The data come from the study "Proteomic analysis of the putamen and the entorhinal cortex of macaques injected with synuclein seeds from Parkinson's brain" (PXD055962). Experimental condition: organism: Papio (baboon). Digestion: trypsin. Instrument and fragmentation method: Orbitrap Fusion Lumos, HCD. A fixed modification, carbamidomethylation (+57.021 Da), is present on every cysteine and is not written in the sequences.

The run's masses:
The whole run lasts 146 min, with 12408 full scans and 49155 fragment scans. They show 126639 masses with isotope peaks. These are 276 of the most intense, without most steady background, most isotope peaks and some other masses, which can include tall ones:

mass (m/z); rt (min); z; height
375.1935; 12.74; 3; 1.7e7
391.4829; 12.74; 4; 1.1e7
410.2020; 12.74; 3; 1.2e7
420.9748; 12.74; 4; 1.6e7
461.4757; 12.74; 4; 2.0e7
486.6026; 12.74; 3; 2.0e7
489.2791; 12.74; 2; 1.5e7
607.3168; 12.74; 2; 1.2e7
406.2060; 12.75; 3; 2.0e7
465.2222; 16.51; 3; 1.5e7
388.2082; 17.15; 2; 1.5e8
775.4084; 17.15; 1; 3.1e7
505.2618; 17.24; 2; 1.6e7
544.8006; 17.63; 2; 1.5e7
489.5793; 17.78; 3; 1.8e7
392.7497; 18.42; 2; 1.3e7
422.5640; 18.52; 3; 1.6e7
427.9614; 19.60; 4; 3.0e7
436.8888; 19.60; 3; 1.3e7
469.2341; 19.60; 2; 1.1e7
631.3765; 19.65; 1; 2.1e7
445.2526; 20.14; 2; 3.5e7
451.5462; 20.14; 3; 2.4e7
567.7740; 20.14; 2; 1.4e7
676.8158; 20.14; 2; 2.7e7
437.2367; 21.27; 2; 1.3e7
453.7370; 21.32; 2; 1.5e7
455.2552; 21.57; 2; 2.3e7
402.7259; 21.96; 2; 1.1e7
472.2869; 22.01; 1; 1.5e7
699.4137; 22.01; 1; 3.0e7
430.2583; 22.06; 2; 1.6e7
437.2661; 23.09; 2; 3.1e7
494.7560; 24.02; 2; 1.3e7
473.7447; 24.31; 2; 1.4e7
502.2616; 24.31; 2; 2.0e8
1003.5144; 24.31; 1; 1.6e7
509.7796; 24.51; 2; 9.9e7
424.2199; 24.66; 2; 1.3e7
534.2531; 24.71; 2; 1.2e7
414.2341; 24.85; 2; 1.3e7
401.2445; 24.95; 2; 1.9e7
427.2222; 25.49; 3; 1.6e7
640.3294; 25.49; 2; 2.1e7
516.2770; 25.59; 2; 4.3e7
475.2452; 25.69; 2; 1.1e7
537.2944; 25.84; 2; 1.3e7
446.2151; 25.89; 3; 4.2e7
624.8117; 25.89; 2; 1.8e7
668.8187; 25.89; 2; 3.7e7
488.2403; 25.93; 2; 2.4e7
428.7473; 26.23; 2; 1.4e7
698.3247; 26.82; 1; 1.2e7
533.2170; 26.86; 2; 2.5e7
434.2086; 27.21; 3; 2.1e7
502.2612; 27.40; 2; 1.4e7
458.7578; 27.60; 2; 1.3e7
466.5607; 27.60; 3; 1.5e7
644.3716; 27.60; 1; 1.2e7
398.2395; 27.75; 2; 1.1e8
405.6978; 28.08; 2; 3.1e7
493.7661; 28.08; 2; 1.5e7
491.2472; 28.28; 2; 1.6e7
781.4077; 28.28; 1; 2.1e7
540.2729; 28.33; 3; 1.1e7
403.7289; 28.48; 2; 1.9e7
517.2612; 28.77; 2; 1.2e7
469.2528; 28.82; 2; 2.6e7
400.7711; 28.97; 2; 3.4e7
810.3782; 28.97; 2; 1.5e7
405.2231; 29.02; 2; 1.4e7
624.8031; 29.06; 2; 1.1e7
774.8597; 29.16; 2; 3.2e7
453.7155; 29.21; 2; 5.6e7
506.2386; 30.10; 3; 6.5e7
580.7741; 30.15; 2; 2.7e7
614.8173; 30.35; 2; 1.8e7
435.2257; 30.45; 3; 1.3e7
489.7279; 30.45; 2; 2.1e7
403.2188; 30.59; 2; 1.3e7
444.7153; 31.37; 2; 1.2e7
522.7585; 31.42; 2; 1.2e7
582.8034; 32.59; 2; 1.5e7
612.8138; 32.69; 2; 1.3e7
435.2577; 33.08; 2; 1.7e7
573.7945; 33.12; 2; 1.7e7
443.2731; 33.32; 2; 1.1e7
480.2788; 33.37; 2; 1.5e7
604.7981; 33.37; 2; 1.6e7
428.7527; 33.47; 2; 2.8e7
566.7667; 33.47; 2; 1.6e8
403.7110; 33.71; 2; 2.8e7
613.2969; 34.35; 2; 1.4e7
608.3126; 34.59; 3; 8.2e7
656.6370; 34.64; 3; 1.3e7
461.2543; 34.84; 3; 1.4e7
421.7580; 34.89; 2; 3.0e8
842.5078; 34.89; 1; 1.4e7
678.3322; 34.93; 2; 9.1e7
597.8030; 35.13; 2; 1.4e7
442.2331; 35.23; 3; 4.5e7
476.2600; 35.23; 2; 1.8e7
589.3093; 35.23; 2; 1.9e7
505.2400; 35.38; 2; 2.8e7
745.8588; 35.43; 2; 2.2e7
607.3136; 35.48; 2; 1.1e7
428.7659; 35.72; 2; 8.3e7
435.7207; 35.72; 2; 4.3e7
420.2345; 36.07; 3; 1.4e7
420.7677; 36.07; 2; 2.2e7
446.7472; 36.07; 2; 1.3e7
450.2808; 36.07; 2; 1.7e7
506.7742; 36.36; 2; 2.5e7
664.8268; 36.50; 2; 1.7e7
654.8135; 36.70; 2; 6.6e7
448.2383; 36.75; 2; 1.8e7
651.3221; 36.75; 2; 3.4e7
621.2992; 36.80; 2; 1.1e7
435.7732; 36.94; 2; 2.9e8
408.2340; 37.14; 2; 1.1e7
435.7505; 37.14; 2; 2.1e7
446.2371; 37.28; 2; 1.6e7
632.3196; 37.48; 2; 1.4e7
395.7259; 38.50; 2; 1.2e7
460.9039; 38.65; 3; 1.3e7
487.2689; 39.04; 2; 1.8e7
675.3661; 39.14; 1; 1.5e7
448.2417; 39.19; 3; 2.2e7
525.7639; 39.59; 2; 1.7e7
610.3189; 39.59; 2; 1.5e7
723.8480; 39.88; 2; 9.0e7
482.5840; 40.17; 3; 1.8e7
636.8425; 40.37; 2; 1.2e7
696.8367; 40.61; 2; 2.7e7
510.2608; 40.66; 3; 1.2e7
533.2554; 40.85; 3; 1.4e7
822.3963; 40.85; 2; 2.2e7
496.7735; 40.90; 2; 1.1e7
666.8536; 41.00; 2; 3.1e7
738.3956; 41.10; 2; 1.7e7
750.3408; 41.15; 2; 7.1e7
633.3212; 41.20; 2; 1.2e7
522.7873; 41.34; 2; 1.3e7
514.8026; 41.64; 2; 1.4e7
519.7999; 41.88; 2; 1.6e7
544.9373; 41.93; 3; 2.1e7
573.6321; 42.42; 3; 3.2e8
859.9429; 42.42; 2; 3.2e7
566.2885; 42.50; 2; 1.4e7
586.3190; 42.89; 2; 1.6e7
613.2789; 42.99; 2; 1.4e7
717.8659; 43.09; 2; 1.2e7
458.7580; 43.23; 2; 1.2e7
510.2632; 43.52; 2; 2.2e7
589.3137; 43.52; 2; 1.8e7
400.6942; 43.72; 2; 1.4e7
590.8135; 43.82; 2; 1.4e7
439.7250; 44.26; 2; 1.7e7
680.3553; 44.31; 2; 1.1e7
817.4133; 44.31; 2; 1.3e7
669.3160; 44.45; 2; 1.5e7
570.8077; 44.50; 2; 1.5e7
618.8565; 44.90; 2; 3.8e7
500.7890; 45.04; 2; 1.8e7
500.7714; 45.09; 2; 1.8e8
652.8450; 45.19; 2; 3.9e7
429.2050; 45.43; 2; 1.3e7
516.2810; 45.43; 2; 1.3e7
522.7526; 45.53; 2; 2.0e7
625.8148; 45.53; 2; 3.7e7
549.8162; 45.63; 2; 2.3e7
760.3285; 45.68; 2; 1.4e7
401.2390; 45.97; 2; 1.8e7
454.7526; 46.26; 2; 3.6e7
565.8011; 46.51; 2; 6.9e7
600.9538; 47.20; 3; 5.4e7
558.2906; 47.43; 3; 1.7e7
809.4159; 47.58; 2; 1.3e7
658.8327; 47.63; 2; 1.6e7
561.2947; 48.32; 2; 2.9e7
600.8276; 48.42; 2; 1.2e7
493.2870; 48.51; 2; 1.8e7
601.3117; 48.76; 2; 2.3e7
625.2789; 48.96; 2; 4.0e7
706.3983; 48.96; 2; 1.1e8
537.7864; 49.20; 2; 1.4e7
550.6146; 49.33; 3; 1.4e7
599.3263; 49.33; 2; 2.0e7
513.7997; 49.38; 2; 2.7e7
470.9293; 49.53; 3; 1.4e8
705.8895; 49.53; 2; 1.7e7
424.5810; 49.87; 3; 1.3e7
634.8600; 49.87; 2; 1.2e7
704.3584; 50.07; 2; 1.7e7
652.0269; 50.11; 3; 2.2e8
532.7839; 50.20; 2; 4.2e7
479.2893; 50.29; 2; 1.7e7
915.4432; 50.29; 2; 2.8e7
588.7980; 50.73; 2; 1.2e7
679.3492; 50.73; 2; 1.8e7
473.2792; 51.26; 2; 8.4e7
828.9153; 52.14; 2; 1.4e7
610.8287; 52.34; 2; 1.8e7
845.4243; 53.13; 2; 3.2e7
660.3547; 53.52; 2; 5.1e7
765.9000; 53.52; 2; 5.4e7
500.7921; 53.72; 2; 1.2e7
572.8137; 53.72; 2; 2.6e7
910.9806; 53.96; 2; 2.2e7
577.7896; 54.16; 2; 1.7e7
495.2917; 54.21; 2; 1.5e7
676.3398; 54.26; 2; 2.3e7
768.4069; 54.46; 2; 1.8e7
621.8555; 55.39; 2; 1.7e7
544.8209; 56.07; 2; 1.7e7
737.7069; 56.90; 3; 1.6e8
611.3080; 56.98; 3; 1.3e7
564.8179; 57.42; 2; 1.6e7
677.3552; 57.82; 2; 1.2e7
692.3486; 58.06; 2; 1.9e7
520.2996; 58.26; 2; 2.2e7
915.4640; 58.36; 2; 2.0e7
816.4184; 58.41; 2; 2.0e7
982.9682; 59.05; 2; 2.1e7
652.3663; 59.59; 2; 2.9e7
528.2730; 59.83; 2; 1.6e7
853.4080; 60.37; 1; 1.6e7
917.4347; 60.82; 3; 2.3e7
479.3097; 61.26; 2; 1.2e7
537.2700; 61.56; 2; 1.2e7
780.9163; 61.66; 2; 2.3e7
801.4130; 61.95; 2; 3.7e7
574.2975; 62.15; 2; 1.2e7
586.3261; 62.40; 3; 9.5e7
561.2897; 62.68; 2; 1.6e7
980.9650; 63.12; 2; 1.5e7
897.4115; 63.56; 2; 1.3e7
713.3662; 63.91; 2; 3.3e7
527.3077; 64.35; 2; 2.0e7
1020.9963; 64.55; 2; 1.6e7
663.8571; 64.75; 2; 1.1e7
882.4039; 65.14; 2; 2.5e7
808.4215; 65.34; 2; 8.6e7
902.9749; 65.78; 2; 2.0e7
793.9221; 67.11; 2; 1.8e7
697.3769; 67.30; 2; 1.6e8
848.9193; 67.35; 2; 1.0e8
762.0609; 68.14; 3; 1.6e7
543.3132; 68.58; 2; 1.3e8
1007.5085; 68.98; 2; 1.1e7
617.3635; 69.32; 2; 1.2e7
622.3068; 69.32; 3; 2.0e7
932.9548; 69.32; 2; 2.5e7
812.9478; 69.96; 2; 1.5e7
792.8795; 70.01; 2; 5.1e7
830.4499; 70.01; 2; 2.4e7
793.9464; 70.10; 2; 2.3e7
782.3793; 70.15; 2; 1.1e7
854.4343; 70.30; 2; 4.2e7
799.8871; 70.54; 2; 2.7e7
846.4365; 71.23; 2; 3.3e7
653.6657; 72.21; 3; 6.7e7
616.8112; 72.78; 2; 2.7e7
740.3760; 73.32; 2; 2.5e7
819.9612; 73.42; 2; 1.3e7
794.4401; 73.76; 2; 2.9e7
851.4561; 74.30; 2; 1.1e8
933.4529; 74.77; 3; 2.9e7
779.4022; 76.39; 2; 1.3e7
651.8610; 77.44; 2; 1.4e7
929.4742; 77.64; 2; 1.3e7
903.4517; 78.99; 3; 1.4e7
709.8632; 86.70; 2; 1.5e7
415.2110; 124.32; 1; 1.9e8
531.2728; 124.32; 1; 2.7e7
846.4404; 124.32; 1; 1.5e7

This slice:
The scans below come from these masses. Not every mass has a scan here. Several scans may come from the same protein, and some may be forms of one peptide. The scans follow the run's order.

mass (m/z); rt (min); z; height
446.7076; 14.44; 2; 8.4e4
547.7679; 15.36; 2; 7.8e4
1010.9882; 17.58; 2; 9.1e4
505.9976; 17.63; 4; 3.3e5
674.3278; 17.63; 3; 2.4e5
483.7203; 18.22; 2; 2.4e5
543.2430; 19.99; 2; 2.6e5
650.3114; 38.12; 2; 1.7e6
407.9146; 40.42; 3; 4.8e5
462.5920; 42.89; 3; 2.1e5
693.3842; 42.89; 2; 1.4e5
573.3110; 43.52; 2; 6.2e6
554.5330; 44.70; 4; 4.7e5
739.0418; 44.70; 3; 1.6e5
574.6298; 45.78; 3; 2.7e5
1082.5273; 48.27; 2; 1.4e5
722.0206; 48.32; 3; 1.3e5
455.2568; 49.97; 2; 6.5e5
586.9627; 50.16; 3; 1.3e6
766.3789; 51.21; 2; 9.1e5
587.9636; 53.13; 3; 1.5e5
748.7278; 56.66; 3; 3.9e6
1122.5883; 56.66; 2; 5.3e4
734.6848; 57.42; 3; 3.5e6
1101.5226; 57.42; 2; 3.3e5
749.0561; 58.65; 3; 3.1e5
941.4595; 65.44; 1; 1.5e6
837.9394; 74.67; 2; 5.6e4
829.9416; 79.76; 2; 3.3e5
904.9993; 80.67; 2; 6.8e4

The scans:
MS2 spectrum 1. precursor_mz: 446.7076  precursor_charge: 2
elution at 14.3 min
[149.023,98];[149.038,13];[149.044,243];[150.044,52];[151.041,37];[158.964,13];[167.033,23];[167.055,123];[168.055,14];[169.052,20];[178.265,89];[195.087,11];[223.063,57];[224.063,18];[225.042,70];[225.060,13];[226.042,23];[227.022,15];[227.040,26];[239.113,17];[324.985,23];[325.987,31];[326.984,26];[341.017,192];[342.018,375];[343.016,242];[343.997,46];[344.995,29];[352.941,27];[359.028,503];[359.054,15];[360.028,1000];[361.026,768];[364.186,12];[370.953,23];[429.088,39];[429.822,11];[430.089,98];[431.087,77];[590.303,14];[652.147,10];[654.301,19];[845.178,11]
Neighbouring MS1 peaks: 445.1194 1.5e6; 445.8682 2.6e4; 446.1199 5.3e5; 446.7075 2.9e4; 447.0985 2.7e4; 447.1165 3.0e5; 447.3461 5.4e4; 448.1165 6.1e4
Ranking:
* THQFM[+15.9949]GR [60%]
Fragment ions: {"y5": 654.30, "b2": 239.11, "y5-CH4SO": 590.30}

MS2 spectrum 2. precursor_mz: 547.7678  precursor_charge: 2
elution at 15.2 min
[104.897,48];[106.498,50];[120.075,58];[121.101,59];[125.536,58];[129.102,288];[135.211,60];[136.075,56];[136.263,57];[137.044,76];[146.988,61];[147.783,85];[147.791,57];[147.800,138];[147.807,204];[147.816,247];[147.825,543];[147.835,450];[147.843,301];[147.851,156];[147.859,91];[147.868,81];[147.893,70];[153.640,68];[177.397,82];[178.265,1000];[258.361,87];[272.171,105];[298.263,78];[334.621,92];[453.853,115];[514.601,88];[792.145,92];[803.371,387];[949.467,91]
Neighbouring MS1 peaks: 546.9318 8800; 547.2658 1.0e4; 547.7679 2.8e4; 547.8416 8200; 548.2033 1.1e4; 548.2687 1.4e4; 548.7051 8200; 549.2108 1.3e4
Ranking:
* KYPTCNSPK [60%]
Fragment ions: {"y7": 803.37, "y1-H2O": 129.10, "imm. Y": 136.08}

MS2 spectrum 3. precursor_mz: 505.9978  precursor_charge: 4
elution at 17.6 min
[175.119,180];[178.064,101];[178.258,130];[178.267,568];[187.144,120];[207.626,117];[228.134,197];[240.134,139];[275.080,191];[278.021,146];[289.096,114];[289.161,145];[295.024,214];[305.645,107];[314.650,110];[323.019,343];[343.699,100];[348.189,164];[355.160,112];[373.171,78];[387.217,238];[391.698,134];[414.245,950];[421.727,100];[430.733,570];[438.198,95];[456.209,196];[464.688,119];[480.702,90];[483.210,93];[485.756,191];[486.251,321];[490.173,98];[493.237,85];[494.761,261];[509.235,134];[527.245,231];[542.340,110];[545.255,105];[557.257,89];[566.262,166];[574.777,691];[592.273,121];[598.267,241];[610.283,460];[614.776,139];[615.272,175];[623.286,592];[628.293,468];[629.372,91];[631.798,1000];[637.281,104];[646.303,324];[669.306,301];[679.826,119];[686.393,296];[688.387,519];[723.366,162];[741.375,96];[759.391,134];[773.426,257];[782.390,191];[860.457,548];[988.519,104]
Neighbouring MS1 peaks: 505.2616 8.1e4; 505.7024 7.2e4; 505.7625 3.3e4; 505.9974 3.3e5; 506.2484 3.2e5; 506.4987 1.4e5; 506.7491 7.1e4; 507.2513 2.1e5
Ranking:
* EKDTATLNCQSSGSKPAAR [99%]
Fragment ions: {"y12²⁺": 631.80, "y4": 414.25, "y11²⁺": 574.78, "y12-NH3²⁺": 623.29, "y9²⁺": 430.73, "y9": 860.46, "b6-H2O": 628.29, "b6": 646.30, "y10-NH3²⁺": 486.25, "y7": 686.39, "y10²⁺": 494.76, "y8": 773.43, "y8²⁺": 387.22, "b5-H2O": 527.25, "b4-H2O": 456.21, "int(NC)": 275.08, "y10-H2O²⁺": 485.76, "y1": 175.12, "y11-NH3²⁺": 566.26, "b2-H2O": 240.13, "b7": 759.39, "y13-NH3²⁺": 679.83, "y4²⁺": 207.63, "int(CQ)": 289.10, "b3-H2O": 355.16, "y5": 542.34, "b6-H2O²⁺": 314.65, "b5": 545.26, "y10": 988.52, "y7²⁺": 343.70, "y9-H2O²⁺": 421.73, "int(NCQS)": 490.17, "b7-H2O": 741.38, "y6": 629.37, "b3": 373.17}
Probable co-eluting peptide: AGVLAGHDNR/2 at m/z 505.26, with b3 228.13, y2 289.16, y5 598.27, y6 669.31, y7 782.39

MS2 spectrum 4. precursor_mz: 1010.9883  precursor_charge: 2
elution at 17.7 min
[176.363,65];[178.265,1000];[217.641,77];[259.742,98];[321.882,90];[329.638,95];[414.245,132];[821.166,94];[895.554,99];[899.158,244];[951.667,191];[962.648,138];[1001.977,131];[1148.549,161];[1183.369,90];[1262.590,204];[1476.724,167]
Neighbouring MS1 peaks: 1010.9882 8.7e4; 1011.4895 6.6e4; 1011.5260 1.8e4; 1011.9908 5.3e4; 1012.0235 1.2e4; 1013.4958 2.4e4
Ranking:
* EKDTATLNCQSSGSKPAAR [60%]
Fragment ions: {"y12": 1262.59, "y14": 1476.72, "y11": 1148.55, "y4": 414.25, "precursor-H2O²⁺": 1001.98}

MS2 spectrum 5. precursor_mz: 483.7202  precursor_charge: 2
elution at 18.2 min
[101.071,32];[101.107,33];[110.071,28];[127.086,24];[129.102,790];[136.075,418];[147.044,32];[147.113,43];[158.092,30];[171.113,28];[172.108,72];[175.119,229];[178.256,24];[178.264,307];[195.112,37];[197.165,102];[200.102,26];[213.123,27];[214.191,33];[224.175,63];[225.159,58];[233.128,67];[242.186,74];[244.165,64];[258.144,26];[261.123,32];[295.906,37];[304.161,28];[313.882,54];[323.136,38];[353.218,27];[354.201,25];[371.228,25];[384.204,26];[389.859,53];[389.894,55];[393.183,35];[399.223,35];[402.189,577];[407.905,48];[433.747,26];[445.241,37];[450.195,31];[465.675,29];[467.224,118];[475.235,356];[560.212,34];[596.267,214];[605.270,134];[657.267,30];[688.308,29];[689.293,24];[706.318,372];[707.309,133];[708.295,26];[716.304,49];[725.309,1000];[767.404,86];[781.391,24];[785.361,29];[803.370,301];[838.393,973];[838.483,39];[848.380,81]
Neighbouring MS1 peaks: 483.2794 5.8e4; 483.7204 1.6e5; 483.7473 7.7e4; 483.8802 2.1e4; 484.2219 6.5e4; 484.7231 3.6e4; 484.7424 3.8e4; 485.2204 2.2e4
Ranking:
* YPTCNSPK [99%]
Fragment ions: {"y1-H2O": 129.10, "y7²⁺": 402.19, "imm. Y": 136.08, "y6": 706.32, "y7": 803.37, "y5": 605.27, "a2": 233.13, "y2": 244.17, "y1": 147.11, "y4": 445.24, "y7-H2O²⁺": 393.18, "int(PTCNS)": 560.21, "imm. K": 101.11, "b2": 261.12, "int(PTCNSP)": 657.27, "y6-H2O": 688.31, "y7-H2O": 785.36, "y6-NH3": 689.29}
Probable co-eluting peptide: KLEEYER/2 at m/z 483.75, with y1 175.12, b2 242.19, y2 304.16, b3 371.23, y3 467.22, y4 596.27, y5 725.31, y6 838.39

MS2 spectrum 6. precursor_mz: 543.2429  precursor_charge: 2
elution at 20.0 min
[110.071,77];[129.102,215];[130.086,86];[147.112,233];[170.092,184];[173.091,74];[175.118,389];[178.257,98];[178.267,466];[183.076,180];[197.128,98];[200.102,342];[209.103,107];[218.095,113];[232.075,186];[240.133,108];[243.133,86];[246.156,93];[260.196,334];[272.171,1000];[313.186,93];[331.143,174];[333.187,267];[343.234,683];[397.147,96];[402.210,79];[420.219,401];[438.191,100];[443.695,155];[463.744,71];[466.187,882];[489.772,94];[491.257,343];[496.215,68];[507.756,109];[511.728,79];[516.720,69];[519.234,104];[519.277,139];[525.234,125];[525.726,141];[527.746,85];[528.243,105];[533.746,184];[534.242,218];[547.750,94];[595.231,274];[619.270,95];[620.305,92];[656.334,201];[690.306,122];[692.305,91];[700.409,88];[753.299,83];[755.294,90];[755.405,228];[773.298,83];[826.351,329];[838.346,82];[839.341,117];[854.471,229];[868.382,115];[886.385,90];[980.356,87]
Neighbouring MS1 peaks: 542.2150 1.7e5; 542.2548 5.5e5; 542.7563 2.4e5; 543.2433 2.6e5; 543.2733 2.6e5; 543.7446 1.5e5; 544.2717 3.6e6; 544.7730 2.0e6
Ranking:
* AQLEEASSAR with an aluminium ion in place of three protons (+23.958 Da); the site is not settled [90%]
Fragment ions: {"b4": 466.19, "y4": 420.22, "y1": 175.12, "y5": 491.26, "b2": 200.10, "b5": 595.23, "y3": 333.19, "precursor-H2O²⁺": 534.24, "b2-NH3": 183.08, "y8²⁺": 443.70, "a4": 438.19, "b3": 313.19, "y2": 246.16, "y6": 620.31, "y7-H2O": 755.29, "y8": 886.39, "b7": 753.30, "y7": 773.30, "y4-H2O": 402.21}

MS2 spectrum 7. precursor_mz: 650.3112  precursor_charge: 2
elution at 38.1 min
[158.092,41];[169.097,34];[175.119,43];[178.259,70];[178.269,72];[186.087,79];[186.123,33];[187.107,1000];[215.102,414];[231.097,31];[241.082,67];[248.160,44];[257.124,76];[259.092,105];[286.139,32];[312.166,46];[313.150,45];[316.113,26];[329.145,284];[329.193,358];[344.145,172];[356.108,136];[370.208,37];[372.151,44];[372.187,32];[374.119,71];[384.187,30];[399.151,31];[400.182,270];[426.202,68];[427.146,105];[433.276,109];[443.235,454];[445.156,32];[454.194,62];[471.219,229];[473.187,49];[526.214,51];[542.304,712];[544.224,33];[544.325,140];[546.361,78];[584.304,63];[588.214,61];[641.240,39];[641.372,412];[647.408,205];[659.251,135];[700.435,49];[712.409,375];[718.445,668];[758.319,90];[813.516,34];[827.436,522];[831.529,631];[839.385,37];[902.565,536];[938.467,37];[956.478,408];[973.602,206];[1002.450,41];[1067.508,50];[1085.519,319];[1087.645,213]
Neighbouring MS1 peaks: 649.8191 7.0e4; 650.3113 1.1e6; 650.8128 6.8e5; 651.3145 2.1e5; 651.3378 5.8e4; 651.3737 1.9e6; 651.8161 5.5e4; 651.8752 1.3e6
Ranking:
* DVEEDAVVNPGR [99%]
Fragment ions: {"a2": 187.11, "y5": 542.30, "y8": 827.44, "y4": 443.24, "b2": 215.10, "y6": 641.37, "y9": 956.48, "y7": 712.41, "y3": 329.19, "y10": 1085.52, "b3": 344.15, "int(EED-H2O)": 356.11, "b6": 659.25, "int(EE)": 259.09, "b7": 758.32, "int(EED)": 374.12, "int(EE-H2O)": 241.08, "b5": 588.21, "y10-H2O": 1067.51, "b4": 473.19, "y3-NH3": 312.17, "y1": 175.12, "y1-NH3": 158.09, "b6-H2O": 641.24, "y9-H2O": 938.47, "b8-H2O": 839.39, "int(DAV)": 286.14, "int(EEDA)": 445.16, "int(EE-CO)": 231.10, "int(EDA)": 316.11}

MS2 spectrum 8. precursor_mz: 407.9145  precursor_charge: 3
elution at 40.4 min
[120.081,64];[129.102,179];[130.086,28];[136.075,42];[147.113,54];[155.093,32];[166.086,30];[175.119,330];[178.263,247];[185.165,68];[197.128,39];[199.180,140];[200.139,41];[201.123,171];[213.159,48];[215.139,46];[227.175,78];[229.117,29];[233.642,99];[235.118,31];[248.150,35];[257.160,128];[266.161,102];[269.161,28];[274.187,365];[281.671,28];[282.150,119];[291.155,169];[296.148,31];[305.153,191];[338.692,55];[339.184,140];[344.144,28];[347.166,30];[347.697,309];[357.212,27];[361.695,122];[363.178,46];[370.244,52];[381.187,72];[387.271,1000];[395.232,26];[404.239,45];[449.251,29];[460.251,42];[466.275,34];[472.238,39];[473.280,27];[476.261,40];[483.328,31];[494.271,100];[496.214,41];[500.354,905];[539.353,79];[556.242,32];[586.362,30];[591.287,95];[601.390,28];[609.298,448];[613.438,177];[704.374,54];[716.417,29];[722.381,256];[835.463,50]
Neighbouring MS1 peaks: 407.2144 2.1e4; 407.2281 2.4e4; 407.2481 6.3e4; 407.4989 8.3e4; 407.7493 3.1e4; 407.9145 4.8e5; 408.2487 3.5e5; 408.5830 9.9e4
Ranking:
* HKDIDILIVR [99%]
Fragment ions: {"y3": 387.27, "y4": 500.35, "b5": 609.30, "y2": 274.19, "y1": 175.12, "b6": 722.38, "b5²⁺": 305.15, "y5": 613.44, "int(DI-CO)": 201.12, "int(IL-CO)": 199.18, "y2-NH3": 257.16, "b6²⁺": 361.70, "b2": 266.16, "b4": 494.27, "b5-H2O": 591.29, "int(IL)": 227.18, "b3": 381.19, "int(IV-CO)": 185.17, "b6-H2O": 704.37, "y3-NH3": 370.24, "b7": 835.46, "int(IV)": 213.16, "b3-H2O": 363.18, "b4-H2O": 476.26, "int(KDID)": 472.24, "b2-H2O": 248.15, "a4": 466.28, "y4-NH3": 483.33, "b5-H2O²⁺": 296.15, "int(DI)": 229.12, "int(DID)": 344.14, "int(KDI)": 357.21}

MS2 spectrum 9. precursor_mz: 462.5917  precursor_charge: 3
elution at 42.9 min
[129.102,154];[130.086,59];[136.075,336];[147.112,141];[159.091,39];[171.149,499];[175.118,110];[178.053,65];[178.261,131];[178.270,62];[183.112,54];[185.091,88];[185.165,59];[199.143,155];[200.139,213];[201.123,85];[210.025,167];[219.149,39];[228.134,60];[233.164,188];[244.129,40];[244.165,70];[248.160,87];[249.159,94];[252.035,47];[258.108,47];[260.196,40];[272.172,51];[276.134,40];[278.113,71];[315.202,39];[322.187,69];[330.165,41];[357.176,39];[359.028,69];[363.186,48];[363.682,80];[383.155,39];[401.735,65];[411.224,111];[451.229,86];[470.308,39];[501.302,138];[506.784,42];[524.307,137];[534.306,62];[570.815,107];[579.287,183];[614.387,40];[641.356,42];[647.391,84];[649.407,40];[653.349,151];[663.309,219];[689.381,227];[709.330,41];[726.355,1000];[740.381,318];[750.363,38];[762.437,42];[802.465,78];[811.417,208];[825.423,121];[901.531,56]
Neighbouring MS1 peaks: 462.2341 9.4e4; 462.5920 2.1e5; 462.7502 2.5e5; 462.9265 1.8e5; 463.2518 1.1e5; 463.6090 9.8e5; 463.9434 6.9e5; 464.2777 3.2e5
Ranking:
* NLQEVLGEDKLK [90%]
Fragment ions: {"y6": 689.38, "a2": 200.14, "y1-H2O": 129.10, "y1": 147.11, "y10-H2O²⁺": 570.82, "y7": 802.47, "y7²⁺": 401.74, "b2": 228.13, "y1-NH3": 130.09, "y8": 901.53, "y9-H2O²⁺": 506.78, "y2": 260.20}

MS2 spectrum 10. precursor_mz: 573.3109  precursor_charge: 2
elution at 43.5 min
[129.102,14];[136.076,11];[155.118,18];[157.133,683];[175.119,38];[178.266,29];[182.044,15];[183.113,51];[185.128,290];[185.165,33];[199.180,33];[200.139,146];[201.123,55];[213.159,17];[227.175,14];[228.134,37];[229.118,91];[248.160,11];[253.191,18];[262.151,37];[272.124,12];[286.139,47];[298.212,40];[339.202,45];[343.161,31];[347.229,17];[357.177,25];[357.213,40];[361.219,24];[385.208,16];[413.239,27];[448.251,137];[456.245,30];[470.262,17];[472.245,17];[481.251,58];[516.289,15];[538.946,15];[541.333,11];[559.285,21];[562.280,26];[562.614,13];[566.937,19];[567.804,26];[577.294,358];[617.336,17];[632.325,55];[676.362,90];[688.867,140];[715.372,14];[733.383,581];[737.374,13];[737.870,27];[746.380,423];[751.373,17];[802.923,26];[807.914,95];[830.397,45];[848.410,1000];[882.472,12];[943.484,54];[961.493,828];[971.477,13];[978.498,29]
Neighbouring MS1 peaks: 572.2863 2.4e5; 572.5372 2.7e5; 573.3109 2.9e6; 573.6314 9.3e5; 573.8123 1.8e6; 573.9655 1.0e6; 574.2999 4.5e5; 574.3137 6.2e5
Ranking:
* AIIDGVESVSR [99%]
Fragment ions: {"y8": 848.41, "y9": 961.49, "a2": 157.13, "y7": 733.38, "y5": 577.29, "b2": 185.13, "y4": 448.25, "int(ID)": 229.12, "y6": 676.36, "y9²⁺": 481.25, "int(ID-CO)": 201.12, "y9-H2O": 943.48, "int(IDG)": 286.14, "y8-H2O": 830.40, "b3": 298.21, "y1": 175.12, "y2": 262.15, "int(II-CO)": 199.18, "b4": 413.24, "y3": 361.22, "y5-H2O": 559.29, "b5": 470.26, "y9-H2O²⁺": 472.25, "int(IDGV)": 385.21, "int(II)": 227.18, "y7-H2O": 715.37, "int(DGV)": 272.12}
Probable co-eluting peptide: NLDIERPTYTNLNR/3 at m/z 573.63, with b2 228.13, b3 343.16, b4 456.25, y4 516.29, y5 617.34, y8 978.50

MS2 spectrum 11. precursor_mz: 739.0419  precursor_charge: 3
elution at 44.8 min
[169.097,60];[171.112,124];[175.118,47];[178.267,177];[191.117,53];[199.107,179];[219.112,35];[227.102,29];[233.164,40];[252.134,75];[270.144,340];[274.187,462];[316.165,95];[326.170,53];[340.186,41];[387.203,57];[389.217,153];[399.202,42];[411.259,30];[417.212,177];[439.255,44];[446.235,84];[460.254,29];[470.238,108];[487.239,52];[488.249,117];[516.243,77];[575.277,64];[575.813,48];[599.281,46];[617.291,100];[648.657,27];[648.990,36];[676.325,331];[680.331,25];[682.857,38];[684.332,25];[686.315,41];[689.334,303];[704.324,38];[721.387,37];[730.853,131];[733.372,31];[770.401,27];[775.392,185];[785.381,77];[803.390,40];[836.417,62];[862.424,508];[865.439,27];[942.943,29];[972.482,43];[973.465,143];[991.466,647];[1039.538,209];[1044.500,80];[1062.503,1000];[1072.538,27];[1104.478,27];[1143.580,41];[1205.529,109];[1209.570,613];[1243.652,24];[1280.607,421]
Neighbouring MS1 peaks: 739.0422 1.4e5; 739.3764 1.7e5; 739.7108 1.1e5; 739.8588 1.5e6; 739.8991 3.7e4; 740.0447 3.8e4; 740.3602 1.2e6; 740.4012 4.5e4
Ranking:
* TGISQGHTVYVVHDGFEGLAK [90%]
Fragment ions: {"y9": 973.47, "b10": 1044.50, "y8": 836.42, "y9²⁺": 487.24, "y18²⁺": 972.48, "b11": 1143.58, "y7": 721.39, "y18³⁺+i": 648.99, "precursor-NH3³⁺": 733.37, "b18²⁺": 942.94, "y18³⁺": 648.66, "y10": 1072.54}
Probable co-eluting peptide: TPAFAESVTEGDVR/2 at m/z 739.86, with y1 175.12, b2 199.11, b3 270.14, y2 274.19, b4 417.21, y4 446.24, b5 488.25, y5 575.28, b6 617.29, y6 676.33, b7 704.32, y7 775.39, b8 803.39, y8 862.42, y9 991.47, y10 1062.50, b12 1205.53, y11 1209.57, y12 1280.61

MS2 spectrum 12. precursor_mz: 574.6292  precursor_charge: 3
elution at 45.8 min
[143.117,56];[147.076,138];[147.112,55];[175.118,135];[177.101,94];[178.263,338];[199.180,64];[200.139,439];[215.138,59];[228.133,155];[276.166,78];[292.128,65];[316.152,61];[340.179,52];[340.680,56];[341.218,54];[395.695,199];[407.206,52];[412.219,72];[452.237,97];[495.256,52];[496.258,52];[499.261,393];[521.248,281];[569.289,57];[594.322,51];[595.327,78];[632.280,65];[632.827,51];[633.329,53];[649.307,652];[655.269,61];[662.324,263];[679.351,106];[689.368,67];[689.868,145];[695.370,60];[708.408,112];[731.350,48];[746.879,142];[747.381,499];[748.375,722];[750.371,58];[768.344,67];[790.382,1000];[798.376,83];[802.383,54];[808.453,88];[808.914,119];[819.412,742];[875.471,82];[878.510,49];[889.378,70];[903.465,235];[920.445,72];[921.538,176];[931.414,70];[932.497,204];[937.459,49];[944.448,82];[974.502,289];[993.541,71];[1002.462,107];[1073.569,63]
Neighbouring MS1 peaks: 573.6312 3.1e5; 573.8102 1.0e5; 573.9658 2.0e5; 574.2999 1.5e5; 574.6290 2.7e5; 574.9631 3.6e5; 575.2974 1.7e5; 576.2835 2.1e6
Ranking:
* NRLDYQIAVQNMTR [75%]
Fragment ions: {"b6": 790.38, "y7": 819.41, "y6": 748.38, "y5": 649.31, "int(VQ-CO)": 200.14, "b4": 499.26, "b8": 974.50, "y4": 521.25, "b5": 662.32, "b7": 903.47, "y8": 932.50, "b6²⁺": 395.70, "int(VQ)": 228.13, "y1": 175.12, "b7²⁺": 452.24, "a7": 875.47, "y2": 276.17, "int(YQ)": 292.13, "y5-NH3": 632.28, "b9": 1073.57, "y5-H2O²⁺": 316.15, "y7-NH3": 802.38, "y3": 407.21, "y6-NH3": 731.35}

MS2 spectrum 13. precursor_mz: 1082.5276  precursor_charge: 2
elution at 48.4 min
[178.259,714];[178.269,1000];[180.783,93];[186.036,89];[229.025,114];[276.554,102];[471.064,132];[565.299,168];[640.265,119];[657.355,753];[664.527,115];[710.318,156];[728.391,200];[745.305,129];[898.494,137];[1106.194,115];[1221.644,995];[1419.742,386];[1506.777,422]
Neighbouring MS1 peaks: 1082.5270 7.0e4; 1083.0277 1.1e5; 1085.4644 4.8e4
Ranking:
* SQGGGDGVSPTPPEGLAPGVEAGK [90%]
Fragment ions: {"y13": 1221.64, "y7": 657.36, "y16": 1506.78, "y15": 1419.74, "y8": 728.39, "int(PPEGLA)": 565.30, "y10": 898.49, "b9": 745.31, "b8-H2O": 640.27}

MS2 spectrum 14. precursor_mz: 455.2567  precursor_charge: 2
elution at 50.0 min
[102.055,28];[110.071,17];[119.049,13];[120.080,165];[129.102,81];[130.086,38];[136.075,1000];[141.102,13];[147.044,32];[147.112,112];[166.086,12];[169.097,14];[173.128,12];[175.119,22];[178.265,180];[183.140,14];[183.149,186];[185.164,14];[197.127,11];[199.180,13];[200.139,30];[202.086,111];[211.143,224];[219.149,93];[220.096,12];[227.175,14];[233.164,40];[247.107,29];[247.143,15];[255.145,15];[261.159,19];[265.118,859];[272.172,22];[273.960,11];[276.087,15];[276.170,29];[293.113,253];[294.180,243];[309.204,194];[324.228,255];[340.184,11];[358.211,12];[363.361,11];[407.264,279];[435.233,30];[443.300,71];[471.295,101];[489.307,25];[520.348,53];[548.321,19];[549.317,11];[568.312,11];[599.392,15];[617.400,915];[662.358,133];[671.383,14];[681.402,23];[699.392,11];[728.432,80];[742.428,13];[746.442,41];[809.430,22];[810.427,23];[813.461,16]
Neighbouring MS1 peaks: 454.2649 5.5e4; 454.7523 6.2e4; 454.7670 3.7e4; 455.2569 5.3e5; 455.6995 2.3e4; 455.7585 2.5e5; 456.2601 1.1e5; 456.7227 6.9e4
Ranking:
* YEPILFK [99%]
Fragment ions: {"imm. Y": 136.08, "y5": 617.40, "a2": 265.12, "y3": 407.26, "int(PIL)": 324.23, "b2": 293.11, "y2": 294.18, "int(PI)": 211.14, "y5²⁺": 309.20, "int(PI-CO)": 183.15, "imm. F": 120.08, "y1": 147.11, "int(PILF)": 471.30, "y1-H2O": 129.10, "y6-H2O": 728.43, "y4": 520.35, "y6": 746.44, "int(LF-CO)": 233.16, "y1-NH3": 130.09, "y2-H2O": 276.17, "imm. E": 102.06, "int(LF)": 261.16, "int(IL)": 227.18, "int(IL-CO)": 199.18, "int(EPI)": 340.18}

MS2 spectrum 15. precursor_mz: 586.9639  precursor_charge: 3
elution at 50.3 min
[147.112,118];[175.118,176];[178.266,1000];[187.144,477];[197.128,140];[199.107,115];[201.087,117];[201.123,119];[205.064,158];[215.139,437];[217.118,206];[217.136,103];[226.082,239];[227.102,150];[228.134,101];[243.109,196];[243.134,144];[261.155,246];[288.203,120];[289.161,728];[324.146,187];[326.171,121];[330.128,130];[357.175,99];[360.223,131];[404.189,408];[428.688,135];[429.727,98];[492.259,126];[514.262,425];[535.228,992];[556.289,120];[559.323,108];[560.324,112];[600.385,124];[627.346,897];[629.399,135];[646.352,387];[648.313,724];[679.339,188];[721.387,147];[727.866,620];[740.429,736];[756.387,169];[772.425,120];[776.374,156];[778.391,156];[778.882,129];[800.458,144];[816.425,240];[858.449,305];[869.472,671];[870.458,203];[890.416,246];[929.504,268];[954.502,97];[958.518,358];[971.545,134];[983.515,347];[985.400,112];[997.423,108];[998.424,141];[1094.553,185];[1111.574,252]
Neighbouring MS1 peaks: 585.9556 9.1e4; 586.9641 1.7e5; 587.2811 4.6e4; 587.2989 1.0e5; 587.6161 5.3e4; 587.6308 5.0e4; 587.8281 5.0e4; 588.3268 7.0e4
Ranking:
* IREDILENQLMDNR [99%]
Fragment ions: {"y4": 535.23, "b5": 627.35, "b6": 740.43, "y2": 289.16, "y5": 648.31, "b7": 869.47, "int(LE-CO)": 215.14, "b4": 514.26, "y3": 404.19, "b8": 983.52, "b9": 1111.57, "y7": 890.42, "int(NQ)": 243.11, "b9-NH3": 1094.55, "y1": 175.12, "y6": 776.37, "int(LE)": 243.13, "b8²⁺": 492.26, "b9²⁺": 556.29, "int(LEN)": 357.18}

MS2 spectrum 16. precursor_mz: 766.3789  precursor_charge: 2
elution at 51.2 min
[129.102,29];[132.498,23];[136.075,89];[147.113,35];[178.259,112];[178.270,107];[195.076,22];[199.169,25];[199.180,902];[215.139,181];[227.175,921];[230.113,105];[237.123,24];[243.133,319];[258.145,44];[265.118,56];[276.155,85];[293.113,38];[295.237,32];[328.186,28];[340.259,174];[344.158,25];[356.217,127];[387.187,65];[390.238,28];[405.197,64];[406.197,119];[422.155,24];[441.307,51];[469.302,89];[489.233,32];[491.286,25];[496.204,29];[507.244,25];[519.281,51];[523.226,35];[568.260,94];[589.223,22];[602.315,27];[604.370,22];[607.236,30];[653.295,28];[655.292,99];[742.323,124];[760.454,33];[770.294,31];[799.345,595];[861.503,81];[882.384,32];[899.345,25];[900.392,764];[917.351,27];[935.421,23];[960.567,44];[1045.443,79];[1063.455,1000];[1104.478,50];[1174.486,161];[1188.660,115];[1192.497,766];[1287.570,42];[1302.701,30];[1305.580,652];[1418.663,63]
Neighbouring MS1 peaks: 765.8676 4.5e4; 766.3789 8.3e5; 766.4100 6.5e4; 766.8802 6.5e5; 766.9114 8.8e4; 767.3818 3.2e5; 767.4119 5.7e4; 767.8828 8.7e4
Ranking:
* LLLEYTGSSYEEK [99%]
Fragment ions: {"y9": 1063.46, "b2": 227.18, "a2": 199.18, "y10": 1192.50, "y8": 900.39, "y11": 1305.58, "y7": 799.35, "int(LE)": 243.13, "int(LE-CO)": 215.14, "b3": 340.26, "y10-H2O": 1174.49, "int(LLE)": 356.22, "y6": 742.32, "int(LEY)": 406.20, "y5": 655.29, "y4": 568.26, "b4": 469.30, "imm. Y": 136.08, "y2": 276.16, "y9-H2O": 1045.44, "y3-H2O": 387.19, "y3": 405.20, "y12": 1418.66, "int(YT)": 265.12, "a4": 441.31, "int(LLEY)": 519.28, "y2-H2O": 258.15, "y11-H2O": 1287.57, "int(EY)": 293.11, "y1": 147.11, "y9-H2O²⁺": 523.23, "y8-H2O": 882.38, "y1-H2O": 129.10, "y11²⁺": 653.30, "int(LEYT)": 507.24, "int(YT-CO)": 237.12, "int(YEE)": 422.16}
Probable co-eluting peptide: TQNPMVTGTSVLGVK/2 at m/z 766.41, with b2 230.11, b3 344.16, y8 760.45, y9 861.50, y10 960.57, y12 1188.66, y13 1302.70

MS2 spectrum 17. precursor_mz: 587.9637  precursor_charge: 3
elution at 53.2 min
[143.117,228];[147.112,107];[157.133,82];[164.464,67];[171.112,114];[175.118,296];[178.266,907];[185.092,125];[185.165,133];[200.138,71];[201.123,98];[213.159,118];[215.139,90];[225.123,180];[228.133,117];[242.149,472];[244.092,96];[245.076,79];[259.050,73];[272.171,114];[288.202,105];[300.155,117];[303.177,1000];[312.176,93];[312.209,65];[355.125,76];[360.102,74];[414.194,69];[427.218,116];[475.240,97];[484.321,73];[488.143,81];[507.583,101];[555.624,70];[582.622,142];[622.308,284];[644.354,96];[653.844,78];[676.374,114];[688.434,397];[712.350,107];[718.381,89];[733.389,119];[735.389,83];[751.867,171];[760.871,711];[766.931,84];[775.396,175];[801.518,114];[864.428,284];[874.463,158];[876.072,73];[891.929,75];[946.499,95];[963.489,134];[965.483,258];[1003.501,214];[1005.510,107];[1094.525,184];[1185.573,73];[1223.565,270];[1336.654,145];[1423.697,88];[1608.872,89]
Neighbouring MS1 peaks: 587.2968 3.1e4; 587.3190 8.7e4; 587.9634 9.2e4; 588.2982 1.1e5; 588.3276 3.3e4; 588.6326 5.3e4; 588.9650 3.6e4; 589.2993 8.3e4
Ranking:
* IQPSIEETEIFYHR [99%]
Fragment ions: {"y12²⁺": 760.87, "b2": 242.15, "y1": 175.12, "y4": 622.31, "y6": 864.43, "y9": 1223.57, "y7": 965.48, "y8": 1094.53, "b2-NH3": 225.12, "y12-H2O²⁺": 751.87, "y10": 1336.65, "int(PSIE)": 427.22, "y11²⁺": 712.35, "y12³⁺": 507.58, "y3": 475.24, "y2": 312.18, "y5": 735.39}

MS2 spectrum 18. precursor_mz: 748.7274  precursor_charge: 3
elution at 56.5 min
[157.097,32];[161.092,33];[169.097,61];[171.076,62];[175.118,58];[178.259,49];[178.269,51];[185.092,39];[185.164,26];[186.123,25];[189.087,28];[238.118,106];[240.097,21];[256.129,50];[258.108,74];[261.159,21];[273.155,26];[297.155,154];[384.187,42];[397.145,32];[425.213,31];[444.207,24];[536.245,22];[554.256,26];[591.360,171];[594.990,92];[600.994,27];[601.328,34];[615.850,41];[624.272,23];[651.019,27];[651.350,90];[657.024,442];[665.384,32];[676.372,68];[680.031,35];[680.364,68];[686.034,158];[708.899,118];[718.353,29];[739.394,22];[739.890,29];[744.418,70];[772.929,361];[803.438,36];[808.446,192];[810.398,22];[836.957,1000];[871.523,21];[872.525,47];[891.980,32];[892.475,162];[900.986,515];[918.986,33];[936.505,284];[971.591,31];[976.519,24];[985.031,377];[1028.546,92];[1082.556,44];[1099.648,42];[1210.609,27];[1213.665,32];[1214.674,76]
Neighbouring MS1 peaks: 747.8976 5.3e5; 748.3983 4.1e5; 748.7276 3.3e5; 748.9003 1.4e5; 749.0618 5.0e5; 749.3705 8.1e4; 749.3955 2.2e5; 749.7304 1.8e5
Ranking:
* TSSPAQGAGASVSALRPDLGFVR [99%]
Fragment ions: {"y17²⁺": 836.96, "y18²⁺": 900.99, "y20³⁺": 657.02, "y20²⁺": 985.03, "y15²⁺": 772.93, "y19²⁺": 936.51, "y16²⁺": 808.45, "y5": 591.36, "y18-NH3²⁺": 892.48, "y21³⁺": 686.03, "int(PAQ)": 297.16, "y13²⁺": 708.90, "int(SPA-H2O)": 238.12, "y21²⁺": 1028.55, "b3-H2O": 258.11, "y14²⁺": 744.42, "b2-H2O": 171.08, "int(PA)": 169.10, "y1": 175.12, "int(SPA)": 256.13, "int(SPAQ)": 384.19, "y11²⁺": 615.85, "int(SP)": 185.09, "y7": 803.44, "a2": 161.09, "int(SP-CO)": 157.10, "y18-H2O²⁺": 891.98, "y11-NH3": 1213.67, "y12²⁺": 665.38, "int(PAQGA)": 425.21, "b2": 189.09, "b6-H2O": 554.26, "y20-NH3²⁺": 976.52, "b5": 444.21}

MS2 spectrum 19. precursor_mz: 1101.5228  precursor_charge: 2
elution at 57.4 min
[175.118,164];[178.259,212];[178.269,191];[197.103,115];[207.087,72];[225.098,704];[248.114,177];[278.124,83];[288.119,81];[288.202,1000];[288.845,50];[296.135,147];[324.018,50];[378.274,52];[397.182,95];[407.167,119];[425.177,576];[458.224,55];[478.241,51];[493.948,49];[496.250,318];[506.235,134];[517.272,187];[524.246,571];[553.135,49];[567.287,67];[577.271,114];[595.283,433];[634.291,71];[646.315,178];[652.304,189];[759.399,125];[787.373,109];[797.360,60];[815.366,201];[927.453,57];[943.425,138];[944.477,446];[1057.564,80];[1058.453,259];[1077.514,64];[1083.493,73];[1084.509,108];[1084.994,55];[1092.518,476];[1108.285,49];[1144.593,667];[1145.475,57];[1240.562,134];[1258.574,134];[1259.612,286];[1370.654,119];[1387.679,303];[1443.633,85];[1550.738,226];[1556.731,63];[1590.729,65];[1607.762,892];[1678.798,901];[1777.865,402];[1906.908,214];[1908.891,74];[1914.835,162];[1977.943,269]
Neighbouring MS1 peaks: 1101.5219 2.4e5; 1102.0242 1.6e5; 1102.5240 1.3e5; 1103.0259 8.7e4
Ranking:
* HSAEVAGYQDSIGQLENDLR [99%]
Fragment ions: {"y2": 288.20, "y15": 1678.80, "y14": 1607.76, "b2": 225.10, "y10": 1144.59, "b4": 425.18, "b5": 524.25, "precursor-H2O²⁺": 1092.52, "y8": 944.48, "b6": 595.28, "y16": 1777.87, "a5": 496.25, "y12": 1387.68, "y11": 1259.61, "y18": 1977.94, "b10": 1058.45, "y13": 1550.74, "y17": 1906.91, "b8": 815.37, "b7": 652.30, "y4": 517.27, "y5": 646.32, "y1": 175.12, "b18": 1914.84, "b3": 296.14, "b9": 943.43, "b5-H2O": 506.24, "b12-H2O": 1240.56, "b12": 1258.57, "y6": 759.40, "b4-H2O": 407.17, "y12-NH3": 1370.65, "a2": 197.10, "b6-H2O": 577.27, "a8": 787.37, "a4": 397.18, "b3-H2O": 278.12, "int(SAE)": 288.12, "y9": 1057.56, "b2-H2O": 207.09, "b7-H2O": 634.29, "a6": 567.29, "y14-NH3": 1590.73, "b15": 1556.73, "b8-H2O": 797.36, "y8-NH3": 927.45, "b11": 1145.48}

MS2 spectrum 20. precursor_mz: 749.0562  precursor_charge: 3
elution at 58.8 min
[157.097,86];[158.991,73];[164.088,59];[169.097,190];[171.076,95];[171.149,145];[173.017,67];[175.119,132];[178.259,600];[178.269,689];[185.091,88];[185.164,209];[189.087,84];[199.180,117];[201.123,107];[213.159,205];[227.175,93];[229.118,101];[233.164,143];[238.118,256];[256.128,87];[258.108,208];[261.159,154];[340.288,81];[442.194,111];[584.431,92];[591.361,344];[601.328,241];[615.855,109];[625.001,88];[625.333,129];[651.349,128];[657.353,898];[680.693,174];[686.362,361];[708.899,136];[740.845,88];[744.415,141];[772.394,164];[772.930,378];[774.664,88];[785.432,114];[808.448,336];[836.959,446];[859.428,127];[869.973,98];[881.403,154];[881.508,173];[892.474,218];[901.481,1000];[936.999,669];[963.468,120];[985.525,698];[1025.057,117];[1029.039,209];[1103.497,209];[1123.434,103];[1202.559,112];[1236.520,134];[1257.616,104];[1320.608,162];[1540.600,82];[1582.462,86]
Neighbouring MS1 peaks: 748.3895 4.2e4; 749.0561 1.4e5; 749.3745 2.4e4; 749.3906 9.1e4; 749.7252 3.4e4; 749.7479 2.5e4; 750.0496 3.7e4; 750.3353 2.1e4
Against scan 18, the neutral mass is about 0.99 Da heavier. The peaks in common include scan 18's y1, y5, y11²⁺, y13²⁺, y14²⁺, y15²⁺, y16²⁺ and y17²⁺. Shifted by that mass, divided by the ion's charge: that scan's y18²⁺ to 901.48, y19²⁺ to 937.00, y20²⁺ to 985.53, y20³⁺ to 657.35, y21²⁺ to 1029.04.
Ranking:
* TSSPAQ[+0.9840]GAGASVSALRPDLGFVR [99%]
Fragment ions: {"y18²⁺": 901.48, "y20³⁺": 657.35, "y20²⁺": 985.53, "y19²⁺": 937.00, "y17²⁺": 836.96, "y15²⁺": 772.93, "y21³⁺": 686.36, "y5": 591.36, "y16²⁺": 808.45, "int(SPA-H2O)": 238.12, "y18-H2O²⁺": 892.47, "y21²⁺": 1029.04, "b3-H2O": 258.11, "int(PA)": 169.10, "y14²⁺": 744.42, "y13²⁺": 708.90, "y1": 175.12, "y7-H2O": 785.43, "y11²⁺": 615.86, "int(DL-CO)": 201.12, "int(DL)": 229.12, "b2-H2O": 171.08, "int(SP)": 185.09, "int(SPA)": 256.13, "int(SP-CO)": 157.10, "b2": 189.09}

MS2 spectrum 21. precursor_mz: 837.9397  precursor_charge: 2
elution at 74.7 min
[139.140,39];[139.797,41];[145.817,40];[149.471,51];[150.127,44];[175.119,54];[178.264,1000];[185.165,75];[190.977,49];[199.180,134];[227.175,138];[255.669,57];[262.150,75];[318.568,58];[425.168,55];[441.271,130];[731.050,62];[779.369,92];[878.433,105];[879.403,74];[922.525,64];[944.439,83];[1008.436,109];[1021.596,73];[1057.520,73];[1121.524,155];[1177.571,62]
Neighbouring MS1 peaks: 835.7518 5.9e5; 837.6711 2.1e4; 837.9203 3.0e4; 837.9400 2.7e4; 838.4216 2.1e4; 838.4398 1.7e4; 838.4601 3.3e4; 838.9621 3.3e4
Ranking:
* ILVDILENQLM[+15.9949]DSR [99%]
Fragment ions: {"y9": 1121.52, "b2": 227.18, "a2": 199.18, "b4": 441.27, "y8": 1008.44, "y8-CH4SO": 944.44, "y2": 262.15, "y7": 879.40, "y9-CH4SO": 1057.52, "y1": 175.12}

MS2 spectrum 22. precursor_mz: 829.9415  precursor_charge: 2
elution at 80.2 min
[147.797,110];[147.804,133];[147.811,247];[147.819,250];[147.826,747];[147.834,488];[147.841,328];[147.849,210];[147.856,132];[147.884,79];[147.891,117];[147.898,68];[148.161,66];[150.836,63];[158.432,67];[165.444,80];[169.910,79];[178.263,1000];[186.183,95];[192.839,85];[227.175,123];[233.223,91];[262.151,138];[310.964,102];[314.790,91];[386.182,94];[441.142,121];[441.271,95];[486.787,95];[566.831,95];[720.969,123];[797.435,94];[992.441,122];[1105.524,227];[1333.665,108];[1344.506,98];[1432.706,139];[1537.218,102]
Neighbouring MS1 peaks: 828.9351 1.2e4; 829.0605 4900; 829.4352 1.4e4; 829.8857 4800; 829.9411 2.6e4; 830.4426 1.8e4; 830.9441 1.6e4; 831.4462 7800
Relative to scan 21, the neutral mass is about 16.00 Da lighter. The peaks in common include scan 21's b2, b4 and y2. Shifted by that mass: that scan's y8 to 992.44, y9 to 1105.52.
Ranking:
* ILVDILENQLMDSR [90%]
Fragment ions: {"y9": 1105.52, "y12": 1432.71, "y2": 262.15, "b2": 227.18, "y8": 992.44, "b4": 441.27}

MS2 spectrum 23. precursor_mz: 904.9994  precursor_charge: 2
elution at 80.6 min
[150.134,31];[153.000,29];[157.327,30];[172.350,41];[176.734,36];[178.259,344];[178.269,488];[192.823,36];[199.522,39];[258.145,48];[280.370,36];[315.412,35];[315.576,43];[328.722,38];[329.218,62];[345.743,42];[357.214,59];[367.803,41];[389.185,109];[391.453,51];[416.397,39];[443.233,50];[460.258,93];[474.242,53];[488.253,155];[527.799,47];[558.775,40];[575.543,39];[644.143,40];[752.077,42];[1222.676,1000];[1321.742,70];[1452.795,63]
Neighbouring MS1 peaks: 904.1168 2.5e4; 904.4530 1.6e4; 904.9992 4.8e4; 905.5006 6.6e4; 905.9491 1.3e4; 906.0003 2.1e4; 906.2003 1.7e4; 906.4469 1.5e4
Ranking:
* VSGIMVPAPIQDLEALR [90%]
Fragment ions: {"y11": 1222.68, "b5": 488.25, "int(SGIM)": 389.19, "a5": 460.26, "b13": 1321.74, "y13": 1452.80, "a4": 329.22, "b4": 357.21, "int(SGI)": 258.15, "y9²⁺": 527.80}

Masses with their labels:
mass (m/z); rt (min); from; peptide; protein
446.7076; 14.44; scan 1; THQFM[+15.9949]GR (uncertain); ATP1B2, if the peptide is right
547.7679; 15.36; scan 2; KYPTCNSPK (uncertain); PTPRZ1, if the peptide is right
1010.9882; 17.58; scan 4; EKDTATLNCQSSGSKPAAR (uncertain); Cell adhesion molecule 3 (A0A096NQF2), if the peptide is right
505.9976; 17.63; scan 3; EKDTATLNCQSSGSKPAAR; Cell adhesion molecule 3 (A0A096NQF2)
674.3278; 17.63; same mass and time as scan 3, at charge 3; EKDTATLNCQSSGSKPAAR; Cell adhesion molecule 3 (A0A096NQF2)
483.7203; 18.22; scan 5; YPTCNSPK; PTPRZ1
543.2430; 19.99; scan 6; AQLEEASSAR with an aluminium ion in place of three protons (+23.958 Da); the site is not settled; INA
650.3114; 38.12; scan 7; DVEEDAVVNPGR; PTPRZ1
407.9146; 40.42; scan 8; HKDIDILIVR; IDH3G
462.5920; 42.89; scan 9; NLQEVLGEDKLK; YARS1
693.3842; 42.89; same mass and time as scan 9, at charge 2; NLQEVLGEDKLK; YARS1
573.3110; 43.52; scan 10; AIIDGVESVSR; PTPRZ1
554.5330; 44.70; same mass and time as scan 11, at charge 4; TGISQGHTVYVVHDGFEGLAK; PFKL
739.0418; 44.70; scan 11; TGISQGHTVYVVHDGFEGLAK; PFKL
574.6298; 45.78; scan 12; NRLDYQIAVQNMTR (uncertain); -
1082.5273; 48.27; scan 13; SQGGGDGVSPTPPEGLAPGVEAGK; ABR
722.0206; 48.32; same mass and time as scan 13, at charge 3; SQGGGDGVSPTPPEGLAPGVEAGK; ABR
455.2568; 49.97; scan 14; YEPILFK; PTPRZ1
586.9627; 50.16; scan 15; IREDILENQLMDNR; a variant or close relative of GSTM2
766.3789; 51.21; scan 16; LLLEYTGSSYEEK; GSTM2
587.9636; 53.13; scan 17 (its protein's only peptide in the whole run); IQPSIEETEIFYHR; SFXN4 (rests on one peptide)
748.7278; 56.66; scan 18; TSSPAQGAGASVSALRPDLGFVR; Plasmolipin (A0A8I5R262)
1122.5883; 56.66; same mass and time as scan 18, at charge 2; TSSPAQGAGASVSALRPDLGFVR; Plasmolipin (A0A8I5R262)
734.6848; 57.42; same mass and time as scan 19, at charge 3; HSAEVAGYQDSIGQLENDLR; INA
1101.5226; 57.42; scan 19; HSAEVAGYQDSIGQLENDLR; INA
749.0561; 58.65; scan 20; TSSPAQ[+0.9840]GAGASVSALRPDLGFVR; Plasmolipin (A0A8I5R262)
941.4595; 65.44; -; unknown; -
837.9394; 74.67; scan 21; ILVDILENQLM[+15.9949]DSR; GSTM2
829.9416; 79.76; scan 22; ILVDILENQLMDSR; GSTM2
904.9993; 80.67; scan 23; VSGIMVPAPIQDLEALR; ATXN10

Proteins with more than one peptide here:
- Scans 5, 7, 10 and 14: 4 peptides of Receptor-type tyrosine-protein phosphatase zeta (PTPRZ1, A0A096MQ68, Papio anubis). These scans cover residues 53-60, 195-205, 436-447 and 1272-1278 of its 2319 residues. Scan 2 may belong here too.
- Scans 6 and 19: 2 peptides of Vimentin (INA, A0A096P6G7, Papio anubis). These scans cover residues 152-161 and 347-366 of its 499 residues.
- Scans 15, 16, 21 and 22: 3 peptides of Glutathione S-transferase (GSTM2, A0A2I3LHQ0, Papio anubis) or of its close relatives.